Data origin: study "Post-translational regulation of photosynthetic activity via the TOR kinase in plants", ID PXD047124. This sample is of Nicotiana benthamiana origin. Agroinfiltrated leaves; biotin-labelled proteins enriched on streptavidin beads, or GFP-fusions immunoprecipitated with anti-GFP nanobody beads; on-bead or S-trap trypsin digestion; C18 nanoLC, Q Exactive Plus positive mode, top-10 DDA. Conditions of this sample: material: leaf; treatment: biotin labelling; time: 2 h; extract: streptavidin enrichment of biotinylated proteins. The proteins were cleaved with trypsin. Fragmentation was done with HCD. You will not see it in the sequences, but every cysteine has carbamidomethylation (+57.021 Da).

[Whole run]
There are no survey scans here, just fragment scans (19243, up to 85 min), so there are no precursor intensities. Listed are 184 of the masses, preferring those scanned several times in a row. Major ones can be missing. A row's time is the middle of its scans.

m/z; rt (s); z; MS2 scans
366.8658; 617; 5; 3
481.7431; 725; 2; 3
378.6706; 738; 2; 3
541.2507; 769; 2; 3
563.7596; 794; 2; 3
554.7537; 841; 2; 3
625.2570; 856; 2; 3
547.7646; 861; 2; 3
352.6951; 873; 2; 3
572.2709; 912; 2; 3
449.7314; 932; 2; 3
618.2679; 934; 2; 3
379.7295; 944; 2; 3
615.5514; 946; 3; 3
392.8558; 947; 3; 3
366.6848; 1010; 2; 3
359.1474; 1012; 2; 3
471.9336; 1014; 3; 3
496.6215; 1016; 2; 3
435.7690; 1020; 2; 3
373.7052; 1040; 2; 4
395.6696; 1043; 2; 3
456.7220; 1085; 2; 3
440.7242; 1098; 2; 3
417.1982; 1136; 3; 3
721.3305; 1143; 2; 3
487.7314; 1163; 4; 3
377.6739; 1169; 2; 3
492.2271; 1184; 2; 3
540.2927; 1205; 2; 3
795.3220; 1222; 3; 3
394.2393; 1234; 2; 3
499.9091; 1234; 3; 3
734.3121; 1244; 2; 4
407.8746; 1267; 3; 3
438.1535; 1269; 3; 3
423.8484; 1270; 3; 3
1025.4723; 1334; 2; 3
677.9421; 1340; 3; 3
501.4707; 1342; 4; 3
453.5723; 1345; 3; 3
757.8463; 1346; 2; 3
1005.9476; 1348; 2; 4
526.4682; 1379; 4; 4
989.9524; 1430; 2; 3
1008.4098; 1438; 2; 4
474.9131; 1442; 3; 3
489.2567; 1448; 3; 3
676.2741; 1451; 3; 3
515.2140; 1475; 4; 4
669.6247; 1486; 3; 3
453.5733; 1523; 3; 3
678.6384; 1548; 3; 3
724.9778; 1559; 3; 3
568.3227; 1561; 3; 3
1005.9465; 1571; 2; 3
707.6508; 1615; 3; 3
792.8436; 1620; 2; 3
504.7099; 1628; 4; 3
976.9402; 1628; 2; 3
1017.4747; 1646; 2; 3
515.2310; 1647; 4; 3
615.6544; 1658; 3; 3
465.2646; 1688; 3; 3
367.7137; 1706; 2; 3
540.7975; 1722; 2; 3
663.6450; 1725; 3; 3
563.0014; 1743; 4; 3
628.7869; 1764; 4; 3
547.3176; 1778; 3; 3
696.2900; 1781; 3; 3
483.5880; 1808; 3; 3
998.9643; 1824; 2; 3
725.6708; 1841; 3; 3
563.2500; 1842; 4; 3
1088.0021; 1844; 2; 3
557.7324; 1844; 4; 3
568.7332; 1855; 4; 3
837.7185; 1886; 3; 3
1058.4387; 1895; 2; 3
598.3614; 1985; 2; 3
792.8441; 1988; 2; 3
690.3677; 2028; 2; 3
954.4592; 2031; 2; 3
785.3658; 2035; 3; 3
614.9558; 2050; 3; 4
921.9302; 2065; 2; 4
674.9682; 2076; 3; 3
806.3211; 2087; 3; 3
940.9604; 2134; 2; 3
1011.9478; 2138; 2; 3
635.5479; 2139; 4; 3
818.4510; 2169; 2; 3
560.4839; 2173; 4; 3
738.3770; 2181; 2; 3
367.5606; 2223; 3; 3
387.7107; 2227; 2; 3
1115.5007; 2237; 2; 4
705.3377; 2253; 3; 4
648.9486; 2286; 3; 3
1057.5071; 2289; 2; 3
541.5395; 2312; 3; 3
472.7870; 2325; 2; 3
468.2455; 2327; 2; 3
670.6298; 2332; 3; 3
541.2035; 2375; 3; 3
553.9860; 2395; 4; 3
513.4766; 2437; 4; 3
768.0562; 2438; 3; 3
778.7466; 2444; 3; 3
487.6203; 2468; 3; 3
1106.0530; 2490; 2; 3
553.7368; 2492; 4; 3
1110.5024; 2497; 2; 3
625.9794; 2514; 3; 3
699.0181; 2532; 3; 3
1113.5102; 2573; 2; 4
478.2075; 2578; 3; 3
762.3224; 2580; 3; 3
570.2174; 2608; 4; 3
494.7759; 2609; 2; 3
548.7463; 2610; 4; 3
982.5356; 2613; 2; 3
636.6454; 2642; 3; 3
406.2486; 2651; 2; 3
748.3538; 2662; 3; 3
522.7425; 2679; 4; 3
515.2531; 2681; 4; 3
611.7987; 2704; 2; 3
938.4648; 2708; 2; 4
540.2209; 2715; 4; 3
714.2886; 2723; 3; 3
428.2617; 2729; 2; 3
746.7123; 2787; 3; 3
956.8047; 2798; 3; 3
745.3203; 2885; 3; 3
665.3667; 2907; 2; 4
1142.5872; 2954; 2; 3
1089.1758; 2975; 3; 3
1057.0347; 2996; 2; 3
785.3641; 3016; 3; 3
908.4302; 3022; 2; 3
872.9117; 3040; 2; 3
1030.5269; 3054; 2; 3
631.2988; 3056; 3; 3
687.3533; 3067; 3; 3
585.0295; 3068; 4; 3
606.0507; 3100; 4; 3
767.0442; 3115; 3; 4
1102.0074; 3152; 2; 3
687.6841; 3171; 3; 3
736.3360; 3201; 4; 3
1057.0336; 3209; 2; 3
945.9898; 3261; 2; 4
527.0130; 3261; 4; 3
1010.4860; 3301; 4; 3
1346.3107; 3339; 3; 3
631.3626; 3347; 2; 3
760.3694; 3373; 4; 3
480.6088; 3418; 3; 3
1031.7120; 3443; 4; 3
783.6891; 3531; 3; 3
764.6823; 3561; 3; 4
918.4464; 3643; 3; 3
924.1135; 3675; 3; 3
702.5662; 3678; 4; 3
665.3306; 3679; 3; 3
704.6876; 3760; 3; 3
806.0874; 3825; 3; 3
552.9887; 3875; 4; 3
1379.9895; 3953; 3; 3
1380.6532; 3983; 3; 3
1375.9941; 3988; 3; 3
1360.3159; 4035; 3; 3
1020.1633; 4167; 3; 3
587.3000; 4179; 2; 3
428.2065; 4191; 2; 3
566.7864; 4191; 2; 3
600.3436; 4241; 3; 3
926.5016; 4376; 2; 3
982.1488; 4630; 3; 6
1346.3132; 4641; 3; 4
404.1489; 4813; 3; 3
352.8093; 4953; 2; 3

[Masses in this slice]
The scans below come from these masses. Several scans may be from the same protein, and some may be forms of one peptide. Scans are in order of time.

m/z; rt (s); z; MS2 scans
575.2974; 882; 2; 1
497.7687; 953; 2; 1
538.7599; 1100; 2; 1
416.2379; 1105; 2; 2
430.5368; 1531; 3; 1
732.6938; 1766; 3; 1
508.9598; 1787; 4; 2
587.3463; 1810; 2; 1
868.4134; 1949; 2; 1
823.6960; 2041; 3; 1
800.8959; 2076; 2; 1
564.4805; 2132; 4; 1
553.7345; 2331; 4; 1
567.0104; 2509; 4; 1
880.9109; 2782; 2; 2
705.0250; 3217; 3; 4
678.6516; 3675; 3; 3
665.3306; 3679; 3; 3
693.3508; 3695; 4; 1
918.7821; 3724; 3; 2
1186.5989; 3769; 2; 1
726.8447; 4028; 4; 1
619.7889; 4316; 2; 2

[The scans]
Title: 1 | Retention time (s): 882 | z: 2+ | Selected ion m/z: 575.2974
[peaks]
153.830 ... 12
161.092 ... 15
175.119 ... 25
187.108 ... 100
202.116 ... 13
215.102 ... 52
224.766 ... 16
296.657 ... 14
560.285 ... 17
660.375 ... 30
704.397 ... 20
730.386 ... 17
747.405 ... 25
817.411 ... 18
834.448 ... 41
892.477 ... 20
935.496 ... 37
Sequence: DVTSSSRQ[Deamidated]IR
Posterior probability: 60%
Runners-up: DVTSSSR[Deamidated]QIR (confidence 35%)
The doubt is over which residue is modified.
Peak annotations under the best match:
  175.119 y1
  187.108 a2
  215.102 b2
  660.375 y5
  730.386 y6-NH3
  747.405 y6
  817.411 y7-NH3
  834.448 y7
  935.496 y8

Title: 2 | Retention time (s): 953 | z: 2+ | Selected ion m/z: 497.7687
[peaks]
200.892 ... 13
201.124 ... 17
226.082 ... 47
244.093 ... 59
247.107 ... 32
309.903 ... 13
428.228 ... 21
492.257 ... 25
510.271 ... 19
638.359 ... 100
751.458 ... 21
Sequence: NELKFSTR
Posterior probability: 90%
Peak annotations:
  226.082 b2-H2O
  244.093 b2
  492.257 y4-H2O
  510.271 y4
  638.359 y5
  751.458 y6

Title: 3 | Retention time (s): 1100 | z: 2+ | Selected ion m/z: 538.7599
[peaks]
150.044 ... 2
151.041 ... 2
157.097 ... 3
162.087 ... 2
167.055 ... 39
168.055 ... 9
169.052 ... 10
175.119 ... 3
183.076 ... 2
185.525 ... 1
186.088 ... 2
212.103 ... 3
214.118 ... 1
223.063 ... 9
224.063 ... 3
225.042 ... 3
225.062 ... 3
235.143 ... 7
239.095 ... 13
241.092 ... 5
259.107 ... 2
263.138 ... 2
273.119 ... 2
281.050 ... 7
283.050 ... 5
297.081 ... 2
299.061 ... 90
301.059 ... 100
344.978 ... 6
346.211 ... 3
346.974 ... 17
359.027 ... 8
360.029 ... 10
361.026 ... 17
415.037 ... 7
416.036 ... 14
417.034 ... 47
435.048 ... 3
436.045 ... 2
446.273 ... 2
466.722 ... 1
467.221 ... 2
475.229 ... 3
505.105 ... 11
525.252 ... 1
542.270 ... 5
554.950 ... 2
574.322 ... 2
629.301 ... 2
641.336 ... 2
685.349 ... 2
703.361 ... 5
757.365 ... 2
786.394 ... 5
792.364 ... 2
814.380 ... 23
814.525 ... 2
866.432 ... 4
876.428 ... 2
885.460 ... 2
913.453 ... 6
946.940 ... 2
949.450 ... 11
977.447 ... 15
Sequence: no confident match

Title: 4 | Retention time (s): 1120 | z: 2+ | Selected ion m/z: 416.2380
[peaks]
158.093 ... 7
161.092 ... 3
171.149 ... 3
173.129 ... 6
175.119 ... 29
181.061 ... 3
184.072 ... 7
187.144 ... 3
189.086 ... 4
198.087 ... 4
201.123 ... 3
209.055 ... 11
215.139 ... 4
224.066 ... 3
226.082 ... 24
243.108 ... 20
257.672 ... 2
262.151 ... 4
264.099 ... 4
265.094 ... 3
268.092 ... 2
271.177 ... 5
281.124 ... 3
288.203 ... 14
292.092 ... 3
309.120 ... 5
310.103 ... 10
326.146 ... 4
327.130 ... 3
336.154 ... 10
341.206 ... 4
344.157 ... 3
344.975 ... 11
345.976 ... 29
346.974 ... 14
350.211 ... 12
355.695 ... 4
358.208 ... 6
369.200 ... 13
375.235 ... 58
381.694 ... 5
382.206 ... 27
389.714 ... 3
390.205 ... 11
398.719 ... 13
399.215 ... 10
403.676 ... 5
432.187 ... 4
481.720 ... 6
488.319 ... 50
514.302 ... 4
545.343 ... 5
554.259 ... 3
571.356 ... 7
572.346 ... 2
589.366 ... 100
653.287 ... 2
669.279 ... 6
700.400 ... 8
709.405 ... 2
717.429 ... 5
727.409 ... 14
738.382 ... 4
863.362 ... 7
Sequence: NQTLSLR
Posterior probability: 50%
Runners-up: NQTISLR (confidence 50%)
I/L variants: identical fragment masses.
Peak annotations under the best match:
  158.093 y1-NH3
  173.129 internal LS-CO
  175.119 y1
  187.144 internal TL-CO
  201.123 internal LS
  215.139 internal TL
  226.082 b2-NH3
  243.108 b2
  271.177 y2-NH3
  288.203 y2
  326.146 b3-H2O
  327.130 b3-NH3
  344.157 b3
  350.211 y6-H2O(2+)
  358.208 y3-NH3
  375.235 y3
  488.319 y4
  571.356 y5-H2O
  572.346 y5-NH3
  589.366 y5
  700.400 y6-NH3
  717.429 y6

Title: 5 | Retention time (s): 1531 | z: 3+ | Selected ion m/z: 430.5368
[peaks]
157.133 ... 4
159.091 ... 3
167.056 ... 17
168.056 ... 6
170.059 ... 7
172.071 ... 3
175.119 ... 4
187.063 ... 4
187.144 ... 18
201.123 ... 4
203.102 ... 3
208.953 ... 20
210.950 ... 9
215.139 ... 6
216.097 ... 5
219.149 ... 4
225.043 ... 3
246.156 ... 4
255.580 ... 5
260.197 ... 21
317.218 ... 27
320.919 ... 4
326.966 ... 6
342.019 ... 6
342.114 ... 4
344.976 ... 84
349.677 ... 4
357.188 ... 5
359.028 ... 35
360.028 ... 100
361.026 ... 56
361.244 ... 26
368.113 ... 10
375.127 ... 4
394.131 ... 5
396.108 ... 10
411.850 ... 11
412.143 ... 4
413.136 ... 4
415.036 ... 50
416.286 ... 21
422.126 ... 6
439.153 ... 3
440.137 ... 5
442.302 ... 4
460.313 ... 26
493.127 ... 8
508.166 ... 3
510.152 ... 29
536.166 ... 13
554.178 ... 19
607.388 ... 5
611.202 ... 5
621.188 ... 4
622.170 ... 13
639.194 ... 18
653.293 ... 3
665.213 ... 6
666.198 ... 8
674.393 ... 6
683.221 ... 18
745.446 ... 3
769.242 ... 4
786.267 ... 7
Sequence: TNAENEFVTIK with an aluminium ion in place of three protons (+23.958 Da); the site is not settled
Posterior probability: 90%
Peak annotations:
  216.097 b2
  260.197 y2
  361.244 y3
  412.143 a4
  422.126 b4-H2O
  440.137 b4
  442.302 y4-H2O
  460.313 y4
  536.166 b5-H2O
  554.178 b5
  665.213 b6-H2O
  666.198 b6-NH3
  683.221 b6

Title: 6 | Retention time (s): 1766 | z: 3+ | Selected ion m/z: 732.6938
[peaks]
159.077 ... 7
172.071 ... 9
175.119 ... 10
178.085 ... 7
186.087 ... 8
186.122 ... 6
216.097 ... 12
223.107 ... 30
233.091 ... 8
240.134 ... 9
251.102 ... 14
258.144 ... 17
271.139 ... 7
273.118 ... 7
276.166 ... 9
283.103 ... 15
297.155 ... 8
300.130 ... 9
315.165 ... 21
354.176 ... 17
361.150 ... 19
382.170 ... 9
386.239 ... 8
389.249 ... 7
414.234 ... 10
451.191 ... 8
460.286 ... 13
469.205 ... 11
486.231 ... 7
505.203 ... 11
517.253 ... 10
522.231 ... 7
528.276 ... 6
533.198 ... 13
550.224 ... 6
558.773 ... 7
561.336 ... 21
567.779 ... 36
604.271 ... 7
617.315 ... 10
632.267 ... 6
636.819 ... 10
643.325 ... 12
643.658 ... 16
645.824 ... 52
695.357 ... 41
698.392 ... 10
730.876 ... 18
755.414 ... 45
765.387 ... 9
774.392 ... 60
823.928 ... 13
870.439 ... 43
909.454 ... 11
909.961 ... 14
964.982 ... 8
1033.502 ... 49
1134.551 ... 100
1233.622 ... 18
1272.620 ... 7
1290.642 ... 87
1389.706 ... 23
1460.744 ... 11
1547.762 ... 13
Sequence: unassigned

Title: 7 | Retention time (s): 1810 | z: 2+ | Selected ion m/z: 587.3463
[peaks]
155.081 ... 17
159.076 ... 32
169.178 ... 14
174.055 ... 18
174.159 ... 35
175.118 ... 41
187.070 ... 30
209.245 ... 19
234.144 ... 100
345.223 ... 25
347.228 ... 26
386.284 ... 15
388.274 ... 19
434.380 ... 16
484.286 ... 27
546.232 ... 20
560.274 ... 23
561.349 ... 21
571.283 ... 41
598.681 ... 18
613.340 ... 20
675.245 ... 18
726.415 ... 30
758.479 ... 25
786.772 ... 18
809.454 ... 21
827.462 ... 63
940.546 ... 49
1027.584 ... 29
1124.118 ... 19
Sequence: RVLDELTLSK
Posterior probability: 95%
Peak annotations:
  234.144 y2
  347.228 y3
  484.286 b4
  726.415 b6
  809.454 b7-H2O
  827.462 b7
  940.546 b8
  1027.584 b9

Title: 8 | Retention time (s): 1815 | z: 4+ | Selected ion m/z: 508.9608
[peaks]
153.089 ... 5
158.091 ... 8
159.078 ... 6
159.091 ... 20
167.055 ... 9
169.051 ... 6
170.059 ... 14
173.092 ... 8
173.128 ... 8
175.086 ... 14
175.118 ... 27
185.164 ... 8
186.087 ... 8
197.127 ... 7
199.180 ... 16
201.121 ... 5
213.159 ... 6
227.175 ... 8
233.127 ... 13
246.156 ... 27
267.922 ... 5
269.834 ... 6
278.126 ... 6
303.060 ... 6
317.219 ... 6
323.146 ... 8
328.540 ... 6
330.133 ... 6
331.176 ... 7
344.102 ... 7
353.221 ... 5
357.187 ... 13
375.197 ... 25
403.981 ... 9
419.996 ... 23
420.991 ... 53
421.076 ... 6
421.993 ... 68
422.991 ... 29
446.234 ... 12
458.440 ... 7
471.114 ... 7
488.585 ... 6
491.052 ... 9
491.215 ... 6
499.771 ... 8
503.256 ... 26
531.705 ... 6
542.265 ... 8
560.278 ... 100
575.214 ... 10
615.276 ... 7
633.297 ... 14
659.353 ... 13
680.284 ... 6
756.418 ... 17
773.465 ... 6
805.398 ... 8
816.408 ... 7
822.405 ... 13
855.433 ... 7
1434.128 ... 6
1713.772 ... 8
Sequence: none found

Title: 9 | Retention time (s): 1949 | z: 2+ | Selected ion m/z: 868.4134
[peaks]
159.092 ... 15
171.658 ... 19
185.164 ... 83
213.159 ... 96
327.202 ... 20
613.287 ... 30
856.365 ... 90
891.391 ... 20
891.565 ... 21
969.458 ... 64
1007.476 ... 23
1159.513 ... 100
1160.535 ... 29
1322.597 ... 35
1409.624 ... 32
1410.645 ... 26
Sequence: VLNSYW[Trp->Kynurenin]INEDSTYK
Posterior probability: 90%
Peak annotations:
  159.092 W immonium
  185.164 a2
  213.159 b2
  327.202 b3
  613.287 y5
  856.365 y7
  969.458 y8
  1159.513 y9
  1322.597 y10
  1409.624 y11

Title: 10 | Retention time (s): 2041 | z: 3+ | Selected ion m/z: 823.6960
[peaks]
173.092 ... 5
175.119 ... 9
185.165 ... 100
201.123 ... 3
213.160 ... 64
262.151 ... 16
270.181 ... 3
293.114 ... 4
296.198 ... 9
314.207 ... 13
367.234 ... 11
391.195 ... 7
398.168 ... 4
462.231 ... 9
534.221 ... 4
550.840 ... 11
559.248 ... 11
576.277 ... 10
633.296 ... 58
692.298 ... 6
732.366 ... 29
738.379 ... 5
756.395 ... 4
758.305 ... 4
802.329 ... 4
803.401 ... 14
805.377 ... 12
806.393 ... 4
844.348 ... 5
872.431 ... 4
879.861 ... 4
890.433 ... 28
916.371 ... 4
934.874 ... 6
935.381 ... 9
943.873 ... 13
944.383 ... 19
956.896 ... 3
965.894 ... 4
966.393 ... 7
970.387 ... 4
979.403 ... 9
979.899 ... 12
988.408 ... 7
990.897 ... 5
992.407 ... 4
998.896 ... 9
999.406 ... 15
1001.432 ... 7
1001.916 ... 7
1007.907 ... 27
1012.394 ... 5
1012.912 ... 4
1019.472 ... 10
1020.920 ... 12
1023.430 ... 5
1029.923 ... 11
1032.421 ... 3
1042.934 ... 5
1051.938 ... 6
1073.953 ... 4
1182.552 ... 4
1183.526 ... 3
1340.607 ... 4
Sequence: no reliable match

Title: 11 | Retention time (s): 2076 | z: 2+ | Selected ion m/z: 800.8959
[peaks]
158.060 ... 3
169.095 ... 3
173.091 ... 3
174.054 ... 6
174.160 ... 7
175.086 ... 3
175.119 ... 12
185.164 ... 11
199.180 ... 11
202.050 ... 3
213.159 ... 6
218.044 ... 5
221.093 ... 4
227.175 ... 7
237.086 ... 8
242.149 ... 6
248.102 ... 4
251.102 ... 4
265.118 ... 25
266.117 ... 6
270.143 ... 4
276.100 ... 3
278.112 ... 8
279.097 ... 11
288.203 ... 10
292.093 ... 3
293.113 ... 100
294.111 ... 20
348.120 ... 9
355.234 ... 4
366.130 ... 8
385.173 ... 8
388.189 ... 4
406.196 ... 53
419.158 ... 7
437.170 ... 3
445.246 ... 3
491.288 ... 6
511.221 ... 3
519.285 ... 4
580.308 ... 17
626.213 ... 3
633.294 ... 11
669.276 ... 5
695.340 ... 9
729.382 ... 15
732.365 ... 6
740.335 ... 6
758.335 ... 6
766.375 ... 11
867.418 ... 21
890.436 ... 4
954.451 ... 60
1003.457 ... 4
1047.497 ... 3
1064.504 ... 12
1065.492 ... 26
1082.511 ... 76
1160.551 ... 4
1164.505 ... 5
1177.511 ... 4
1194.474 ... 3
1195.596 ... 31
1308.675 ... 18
Sequence: YELIQSTADYEIR
Posterior probability: 99%
Peak annotations:
  173.091 internal TA
  175.119 y1
  199.180 internal LI-CO
  227.175 internal LI
  242.149 internal IQ
  251.102 internal DY-CO
  265.118 a2
  279.097 internal DY
  288.203 y2
  293.113 b2
  355.234 internal LIQ
  388.189 b3-H2O
  406.196 b3
  491.288 a4
  519.285 b4
  580.308 y4
  695.340 y5
  766.375 y6
  867.418 y7
  954.451 y8
  1064.504 y9-H2O
  1065.492 y9-NH3
  1082.511 y9
  1195.596 y10
  1308.675 y11

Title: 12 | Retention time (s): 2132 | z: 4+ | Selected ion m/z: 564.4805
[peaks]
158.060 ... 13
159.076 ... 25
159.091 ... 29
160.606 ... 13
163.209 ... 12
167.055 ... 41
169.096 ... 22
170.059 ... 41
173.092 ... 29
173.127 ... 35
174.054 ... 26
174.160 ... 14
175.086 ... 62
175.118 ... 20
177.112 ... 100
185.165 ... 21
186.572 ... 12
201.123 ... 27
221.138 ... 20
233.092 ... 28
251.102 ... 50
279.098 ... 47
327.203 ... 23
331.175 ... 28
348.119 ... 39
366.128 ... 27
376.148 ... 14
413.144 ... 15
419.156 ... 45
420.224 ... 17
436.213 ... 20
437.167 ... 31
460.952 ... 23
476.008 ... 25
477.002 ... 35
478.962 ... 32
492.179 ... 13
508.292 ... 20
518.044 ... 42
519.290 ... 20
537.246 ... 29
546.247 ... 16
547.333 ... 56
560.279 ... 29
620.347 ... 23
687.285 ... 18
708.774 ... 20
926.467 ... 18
Sequence: not identified

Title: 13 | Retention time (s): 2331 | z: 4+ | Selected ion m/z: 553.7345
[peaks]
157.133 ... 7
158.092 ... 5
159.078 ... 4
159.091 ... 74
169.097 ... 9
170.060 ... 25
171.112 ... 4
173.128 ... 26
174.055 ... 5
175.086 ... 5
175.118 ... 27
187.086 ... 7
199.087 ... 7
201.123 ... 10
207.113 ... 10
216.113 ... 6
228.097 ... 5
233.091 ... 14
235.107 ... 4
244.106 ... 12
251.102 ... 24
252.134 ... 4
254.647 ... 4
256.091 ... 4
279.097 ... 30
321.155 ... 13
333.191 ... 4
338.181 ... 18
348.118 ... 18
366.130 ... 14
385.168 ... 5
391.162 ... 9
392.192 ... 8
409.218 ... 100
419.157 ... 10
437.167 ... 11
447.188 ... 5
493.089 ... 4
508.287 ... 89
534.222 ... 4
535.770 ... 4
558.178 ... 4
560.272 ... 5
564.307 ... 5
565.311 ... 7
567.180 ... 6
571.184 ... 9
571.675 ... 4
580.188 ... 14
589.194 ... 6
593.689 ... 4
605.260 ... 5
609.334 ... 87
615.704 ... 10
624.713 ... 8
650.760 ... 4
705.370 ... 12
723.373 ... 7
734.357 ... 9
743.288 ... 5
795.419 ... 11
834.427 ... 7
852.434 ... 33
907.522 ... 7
Sequence: not identified

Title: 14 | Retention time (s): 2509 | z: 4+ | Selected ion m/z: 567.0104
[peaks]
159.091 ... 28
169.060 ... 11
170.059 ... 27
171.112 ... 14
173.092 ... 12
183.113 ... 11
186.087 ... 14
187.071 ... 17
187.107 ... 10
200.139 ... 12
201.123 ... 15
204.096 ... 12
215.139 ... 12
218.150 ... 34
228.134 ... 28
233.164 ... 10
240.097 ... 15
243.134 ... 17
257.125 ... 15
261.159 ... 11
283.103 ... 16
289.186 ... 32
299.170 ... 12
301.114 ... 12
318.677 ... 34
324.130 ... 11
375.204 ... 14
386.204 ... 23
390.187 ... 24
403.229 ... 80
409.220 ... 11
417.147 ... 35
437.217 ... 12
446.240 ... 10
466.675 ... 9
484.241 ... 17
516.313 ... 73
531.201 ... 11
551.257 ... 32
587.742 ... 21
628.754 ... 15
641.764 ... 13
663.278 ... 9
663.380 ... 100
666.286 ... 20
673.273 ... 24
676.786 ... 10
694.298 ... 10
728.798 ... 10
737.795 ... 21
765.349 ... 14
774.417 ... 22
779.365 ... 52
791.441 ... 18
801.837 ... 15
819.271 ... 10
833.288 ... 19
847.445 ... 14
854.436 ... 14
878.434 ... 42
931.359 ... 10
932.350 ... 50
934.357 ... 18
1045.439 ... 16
Sequence: unknown

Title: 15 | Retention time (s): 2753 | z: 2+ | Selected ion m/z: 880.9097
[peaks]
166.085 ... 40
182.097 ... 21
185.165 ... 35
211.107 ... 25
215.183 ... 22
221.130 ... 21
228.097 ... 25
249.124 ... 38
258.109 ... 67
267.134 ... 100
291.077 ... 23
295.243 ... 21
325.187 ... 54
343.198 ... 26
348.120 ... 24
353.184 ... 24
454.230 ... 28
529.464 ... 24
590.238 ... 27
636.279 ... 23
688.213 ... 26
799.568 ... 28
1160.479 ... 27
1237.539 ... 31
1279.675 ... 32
Sequence: no reliable match

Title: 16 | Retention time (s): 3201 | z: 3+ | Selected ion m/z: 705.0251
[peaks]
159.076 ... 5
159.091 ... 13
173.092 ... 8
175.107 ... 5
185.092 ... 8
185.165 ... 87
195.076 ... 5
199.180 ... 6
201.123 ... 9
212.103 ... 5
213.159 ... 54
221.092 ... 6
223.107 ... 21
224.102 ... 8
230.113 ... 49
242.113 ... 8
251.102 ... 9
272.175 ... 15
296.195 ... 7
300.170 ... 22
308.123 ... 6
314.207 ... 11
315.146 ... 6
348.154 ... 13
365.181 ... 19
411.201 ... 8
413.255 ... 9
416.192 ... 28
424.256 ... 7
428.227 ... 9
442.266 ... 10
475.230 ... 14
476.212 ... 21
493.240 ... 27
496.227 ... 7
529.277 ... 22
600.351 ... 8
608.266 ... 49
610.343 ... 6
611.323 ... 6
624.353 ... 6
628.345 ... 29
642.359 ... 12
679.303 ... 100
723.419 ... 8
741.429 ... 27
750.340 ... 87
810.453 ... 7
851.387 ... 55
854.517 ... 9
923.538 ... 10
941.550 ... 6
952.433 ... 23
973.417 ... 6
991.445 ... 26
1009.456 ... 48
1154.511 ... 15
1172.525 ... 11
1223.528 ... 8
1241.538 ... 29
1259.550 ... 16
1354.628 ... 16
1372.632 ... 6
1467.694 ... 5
Sequence: unassigned

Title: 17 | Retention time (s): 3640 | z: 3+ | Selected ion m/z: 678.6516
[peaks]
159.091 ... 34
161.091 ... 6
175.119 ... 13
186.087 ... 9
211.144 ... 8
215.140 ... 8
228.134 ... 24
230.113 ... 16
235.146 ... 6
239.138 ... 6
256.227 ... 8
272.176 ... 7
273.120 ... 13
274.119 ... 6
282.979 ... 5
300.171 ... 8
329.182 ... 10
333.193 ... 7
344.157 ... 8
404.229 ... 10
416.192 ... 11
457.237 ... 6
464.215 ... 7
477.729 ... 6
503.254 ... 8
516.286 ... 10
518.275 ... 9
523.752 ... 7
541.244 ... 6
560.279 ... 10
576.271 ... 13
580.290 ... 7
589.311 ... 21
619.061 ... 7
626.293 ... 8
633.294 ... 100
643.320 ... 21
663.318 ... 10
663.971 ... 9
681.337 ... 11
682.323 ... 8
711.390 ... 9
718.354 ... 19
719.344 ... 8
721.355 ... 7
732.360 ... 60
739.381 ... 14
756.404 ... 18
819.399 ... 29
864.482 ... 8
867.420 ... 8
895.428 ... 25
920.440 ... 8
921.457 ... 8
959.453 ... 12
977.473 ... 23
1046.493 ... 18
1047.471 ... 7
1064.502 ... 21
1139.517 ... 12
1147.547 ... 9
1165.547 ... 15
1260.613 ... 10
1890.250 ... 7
Sequence: unassigned

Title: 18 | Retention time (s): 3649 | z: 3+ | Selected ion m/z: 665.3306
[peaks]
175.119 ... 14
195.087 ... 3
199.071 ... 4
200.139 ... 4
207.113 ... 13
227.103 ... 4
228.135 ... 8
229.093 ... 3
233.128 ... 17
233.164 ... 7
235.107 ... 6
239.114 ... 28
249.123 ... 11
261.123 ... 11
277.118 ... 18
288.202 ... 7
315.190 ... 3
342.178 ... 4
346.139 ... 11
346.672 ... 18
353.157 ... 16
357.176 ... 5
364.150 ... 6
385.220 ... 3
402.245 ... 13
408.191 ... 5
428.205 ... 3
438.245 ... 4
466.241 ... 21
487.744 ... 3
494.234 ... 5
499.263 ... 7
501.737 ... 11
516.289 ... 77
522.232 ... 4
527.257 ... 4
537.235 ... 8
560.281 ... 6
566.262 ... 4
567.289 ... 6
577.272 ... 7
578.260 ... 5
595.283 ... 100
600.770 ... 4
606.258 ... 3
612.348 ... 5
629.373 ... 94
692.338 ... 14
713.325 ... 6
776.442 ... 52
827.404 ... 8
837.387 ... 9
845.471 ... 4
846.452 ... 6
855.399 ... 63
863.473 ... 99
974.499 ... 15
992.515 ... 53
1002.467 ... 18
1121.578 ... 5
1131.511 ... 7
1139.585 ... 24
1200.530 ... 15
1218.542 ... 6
Sequence: THNLEPYFESFINNLR
Posterior probability: 98%
Peak annotations:
  175.119 y1
  200.139 internal NL-CO
  207.113 internal SF-CO
  227.103 internal EP
  228.135 internal NL
  229.093 internal NN
  233.128 internal PY-CO
  235.107 internal SF
  239.114 b2
  249.123 internal FE-CO
  261.123 internal PY
  277.118 internal FE
  288.202 y2
  315.190 y5(2+)
  342.178 internal INN
  346.139 internal FES-H2O
  346.672 b6(2+)
  353.157 b3
  357.176 internal NLE
  364.150 internal FES
  385.220 y3-NH3
  402.245 y3
  408.191 internal PYF
  428.205 b7(2+)
  438.245 a4
  466.241 b4
  494.234 internal HNLE
  499.263 y4-NH3
  501.737 b8(2+)
  516.289 y4
  537.235 internal EPYF
  566.262 b9(2+)
  567.289 a5
  577.272 b5-H2O
  578.260 b5-NH3
  595.283 b5
  600.770 b10-H2O(2+)
  612.348 y5-NH3
  629.373 y5
  692.338 b6
  776.442 y6
  827.404 a7
  837.387 b7-H2O
  845.471 y7-H2O
  846.452 y7-NH3
  855.399 b7
  863.473 y7
  974.499 y8-H2O
  992.515 y8
  1002.467 b8
  1121.578 y9-H2O
  1131.511 b9
  1139.585 y9
  1200.530 b10-H2O
  1218.542 b10

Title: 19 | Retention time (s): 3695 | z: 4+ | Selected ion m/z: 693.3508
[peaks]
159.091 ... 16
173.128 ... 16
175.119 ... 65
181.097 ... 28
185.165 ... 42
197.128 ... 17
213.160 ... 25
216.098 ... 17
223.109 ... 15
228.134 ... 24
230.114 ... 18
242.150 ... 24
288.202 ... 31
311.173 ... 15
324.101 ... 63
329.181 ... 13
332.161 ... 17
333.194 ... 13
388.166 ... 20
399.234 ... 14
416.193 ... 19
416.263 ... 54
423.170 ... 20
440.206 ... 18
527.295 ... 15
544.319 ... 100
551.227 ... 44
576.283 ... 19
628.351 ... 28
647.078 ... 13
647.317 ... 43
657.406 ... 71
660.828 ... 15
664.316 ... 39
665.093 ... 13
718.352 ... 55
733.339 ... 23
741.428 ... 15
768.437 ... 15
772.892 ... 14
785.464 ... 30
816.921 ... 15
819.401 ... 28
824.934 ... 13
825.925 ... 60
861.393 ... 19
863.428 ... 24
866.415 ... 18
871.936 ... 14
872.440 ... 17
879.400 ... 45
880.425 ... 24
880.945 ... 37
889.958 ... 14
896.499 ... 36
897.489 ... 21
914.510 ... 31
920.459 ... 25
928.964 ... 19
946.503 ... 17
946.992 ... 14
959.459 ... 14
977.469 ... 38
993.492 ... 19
Sequence: YCVQLSQIQAQISALEEQLQQIR and an aluminium ion in place of three protons (+23.958 Da), position not fixed by the fragments
Posterior probability: 90%
Peak annotations:
  175.119 y1
  216.098 internal SQ
  228.134 internal VQ
  242.150 internal QL
  288.202 y2
  311.173 internal QLS-H2O
  324.101 b2
  329.181 internal QLS
  388.166 internal CVQ
  399.234 y3-NH3
  416.263 y3
  423.170 b3
  527.295 y4-NH3
  544.319 y4
  551.227 b4
  657.406 y5
  660.828 y11-H2O(2+)
  664.316 b5
  733.339 b6-H2O
  768.437 y6-NH3
  785.464 y6
  816.921 y14-H2O(2+)
  825.925 y14(2+)
  861.393 b7-H2O
  879.400 b7
  880.945 y15-H2O(2+)
  889.958 y15(2+)
  896.499 y7-H2O
  897.489 y7-NH3
  914.510 y7
  946.503 y16(2+)

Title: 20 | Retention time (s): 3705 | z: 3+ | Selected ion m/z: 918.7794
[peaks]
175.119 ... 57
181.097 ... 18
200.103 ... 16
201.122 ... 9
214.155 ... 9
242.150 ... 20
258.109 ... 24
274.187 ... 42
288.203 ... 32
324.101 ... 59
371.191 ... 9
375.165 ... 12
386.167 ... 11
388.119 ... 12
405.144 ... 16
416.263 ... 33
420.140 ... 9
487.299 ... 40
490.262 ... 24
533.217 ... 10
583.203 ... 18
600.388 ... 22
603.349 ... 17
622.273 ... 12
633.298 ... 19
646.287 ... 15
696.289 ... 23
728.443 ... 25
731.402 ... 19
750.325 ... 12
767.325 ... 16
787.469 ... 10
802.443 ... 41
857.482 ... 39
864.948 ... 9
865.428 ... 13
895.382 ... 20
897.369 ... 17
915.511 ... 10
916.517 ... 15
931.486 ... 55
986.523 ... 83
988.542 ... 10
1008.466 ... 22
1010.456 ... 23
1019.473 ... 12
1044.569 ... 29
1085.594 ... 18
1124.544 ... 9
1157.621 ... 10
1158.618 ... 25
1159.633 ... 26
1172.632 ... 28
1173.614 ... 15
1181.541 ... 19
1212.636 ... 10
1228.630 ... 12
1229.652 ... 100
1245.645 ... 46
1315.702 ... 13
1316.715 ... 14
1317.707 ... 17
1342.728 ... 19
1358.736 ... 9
Sequence: YCMQLAQIQEM[Oxidation]IGSVEEQLAQLR
Posterior probability: 99%
Peak annotations:
  175.119 y1
  200.103 internal AQ
  214.155 internal QL-CO
  242.150 internal QL
  258.109 internal QE
  288.203 y2
  324.101 b2
  371.191 internal IQE
  405.144 internal QEM[Oxidation]
  416.263 y3
  420.140 internal CMQ
  487.299 y4
  583.203 b4
  600.388 y5
  696.289 b5
  728.443 y6
  767.325 b6
  857.482 y7
  865.428 y15-NH3(2+)
  895.382 b7
  986.523 y8
  1008.466 b8
  1085.594 y9
  1172.632 y10
  1212.636 y11-NH3
  1229.652 y11
  1342.728 y12
Another precursor seems to contribute: YCGQLQM[Oxidation]IQEQISNLEAQITDVR (3+), giving y2 274.187, y4 490.262, y5 603.349, y6 731.402, b6 750.325, y7 802.443, y8 931.486, y9 1044.569, y10 1158.618, y11 1245.645, y12 1358.736

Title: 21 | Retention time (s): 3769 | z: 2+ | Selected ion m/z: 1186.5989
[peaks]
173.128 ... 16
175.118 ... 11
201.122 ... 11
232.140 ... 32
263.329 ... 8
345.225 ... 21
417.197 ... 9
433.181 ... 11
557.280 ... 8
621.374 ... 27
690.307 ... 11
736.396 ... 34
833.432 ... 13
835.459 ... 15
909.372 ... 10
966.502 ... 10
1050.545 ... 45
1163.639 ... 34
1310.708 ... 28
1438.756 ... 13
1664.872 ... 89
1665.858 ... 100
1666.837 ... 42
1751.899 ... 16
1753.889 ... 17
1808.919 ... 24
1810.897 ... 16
Sequence: SITDFGSPEQFLSQVDYLLGR
Posterior probability: 90%
Peak annotations:
  173.128 a2
  175.118 y1
  201.122 b2
  232.140 y2
  345.225 y3
  417.197 b4
  621.374 y5
  690.307 b7-H2O
  736.396 y6
  835.459 y7
  1050.545 y9
  1163.639 y10
  1310.708 y11
  1438.756 y12
  1664.872 y14
  1751.899 y15
  1808.919 y16

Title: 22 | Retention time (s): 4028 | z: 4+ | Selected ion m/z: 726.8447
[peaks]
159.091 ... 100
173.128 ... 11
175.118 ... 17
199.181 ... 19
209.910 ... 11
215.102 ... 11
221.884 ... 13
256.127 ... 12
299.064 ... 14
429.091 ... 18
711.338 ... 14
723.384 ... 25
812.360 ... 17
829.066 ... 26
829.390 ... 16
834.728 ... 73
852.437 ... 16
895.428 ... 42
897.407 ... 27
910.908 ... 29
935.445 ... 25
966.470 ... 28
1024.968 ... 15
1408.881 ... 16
Sequence: none found

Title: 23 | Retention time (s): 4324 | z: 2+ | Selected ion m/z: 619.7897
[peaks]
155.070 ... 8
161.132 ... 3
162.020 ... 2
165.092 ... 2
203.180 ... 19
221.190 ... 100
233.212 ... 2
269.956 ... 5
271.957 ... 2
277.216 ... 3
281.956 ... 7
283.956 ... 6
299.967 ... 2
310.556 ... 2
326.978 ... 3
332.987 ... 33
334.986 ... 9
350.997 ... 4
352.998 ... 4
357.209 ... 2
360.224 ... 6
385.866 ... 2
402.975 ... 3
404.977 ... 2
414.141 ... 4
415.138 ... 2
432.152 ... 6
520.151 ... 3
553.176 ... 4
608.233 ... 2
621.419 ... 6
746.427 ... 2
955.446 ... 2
Sequence: no peptide assigned

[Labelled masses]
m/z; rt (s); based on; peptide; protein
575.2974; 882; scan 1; DVTSSSRQ[Deamidated]IR (site uncertain); KRT14 of Homo sapiens (or a close relative), a contaminant
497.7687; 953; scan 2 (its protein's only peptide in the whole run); NELKFSTR; Uncharacterized protein LOC104215187 (A0A1U7V4X5) (rests on one peptide)
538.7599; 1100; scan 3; no label; -
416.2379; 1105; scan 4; NQTLSLR (I or L uncertain); Ribosomal protein L15 (A0A1U7X0R3)
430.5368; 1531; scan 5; TNAENEFVTIK plus an aluminium ion in place of three protons (+23.958 Da), site not determined; KRT1 of Homo sapiens (or a close relative), a contaminant
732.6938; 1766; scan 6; no label; -
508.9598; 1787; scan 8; no label; -
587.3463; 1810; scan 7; RVLDELTLSK; -
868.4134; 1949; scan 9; VLNSYW[Trp->Kynurenin]INEDSTYK; Ribosomal protein L15 (A0A1U7X0R3)
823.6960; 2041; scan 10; no label; -
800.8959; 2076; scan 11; YELIQSTADYEIR; Heme-binding-like protein At3g10130, chloroplastic (A0A1S4AX09)
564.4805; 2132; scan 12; no label; -
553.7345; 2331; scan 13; no label; -
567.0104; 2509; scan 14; no label; -
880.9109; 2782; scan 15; no label; -
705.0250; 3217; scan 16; no label; -
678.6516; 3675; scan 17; no label; -
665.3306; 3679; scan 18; THNLEPYFESFINNLR; KRT1 of Homo sapiens (or a close relative), a contaminant
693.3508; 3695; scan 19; YCVQLSQIQAQISALEEQLQQIR, carrying an aluminium ion in place of three protons (+23.958 Da) at an undetermined site; KRT10 of Homo sapiens (or a close relative), a contaminant
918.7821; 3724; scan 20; YCMQLAQIQEM[Oxidation]IGSVEEQLAQLR; KRT14 of Homo sapiens (or a close relative), a contaminant
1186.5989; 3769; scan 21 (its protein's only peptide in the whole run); SITDFGSPEQFLSQVDYLLGR; PSBP2 (or a close relative) (rests on one peptide)
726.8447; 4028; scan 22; no label; -
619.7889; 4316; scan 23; no label; -

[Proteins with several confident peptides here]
- Scans 1 and 20: 2 peptides of Keratin, type I cytoskeletal 14 (KRT14, P02533, Homo sapiens), a common contaminant. These scans cover residues 366-388 and 440-449 of its 472 residues.
- Scans 4 and 9: 2 peptides of Ribosomal protein L15 (LOC104229169, A0A1U7X0R3, Nicotiana sylvestris). These scans cover residues 115-128 and 195-201 of its 204 residues.
- Scans 5 and 18: 2 peptides of Keratin, type II cytoskeletal 1 (KRT1, P04264, Homo sapiens), a common contaminant. These scans cover residues 224-239 and 278-288 of its 644 residues.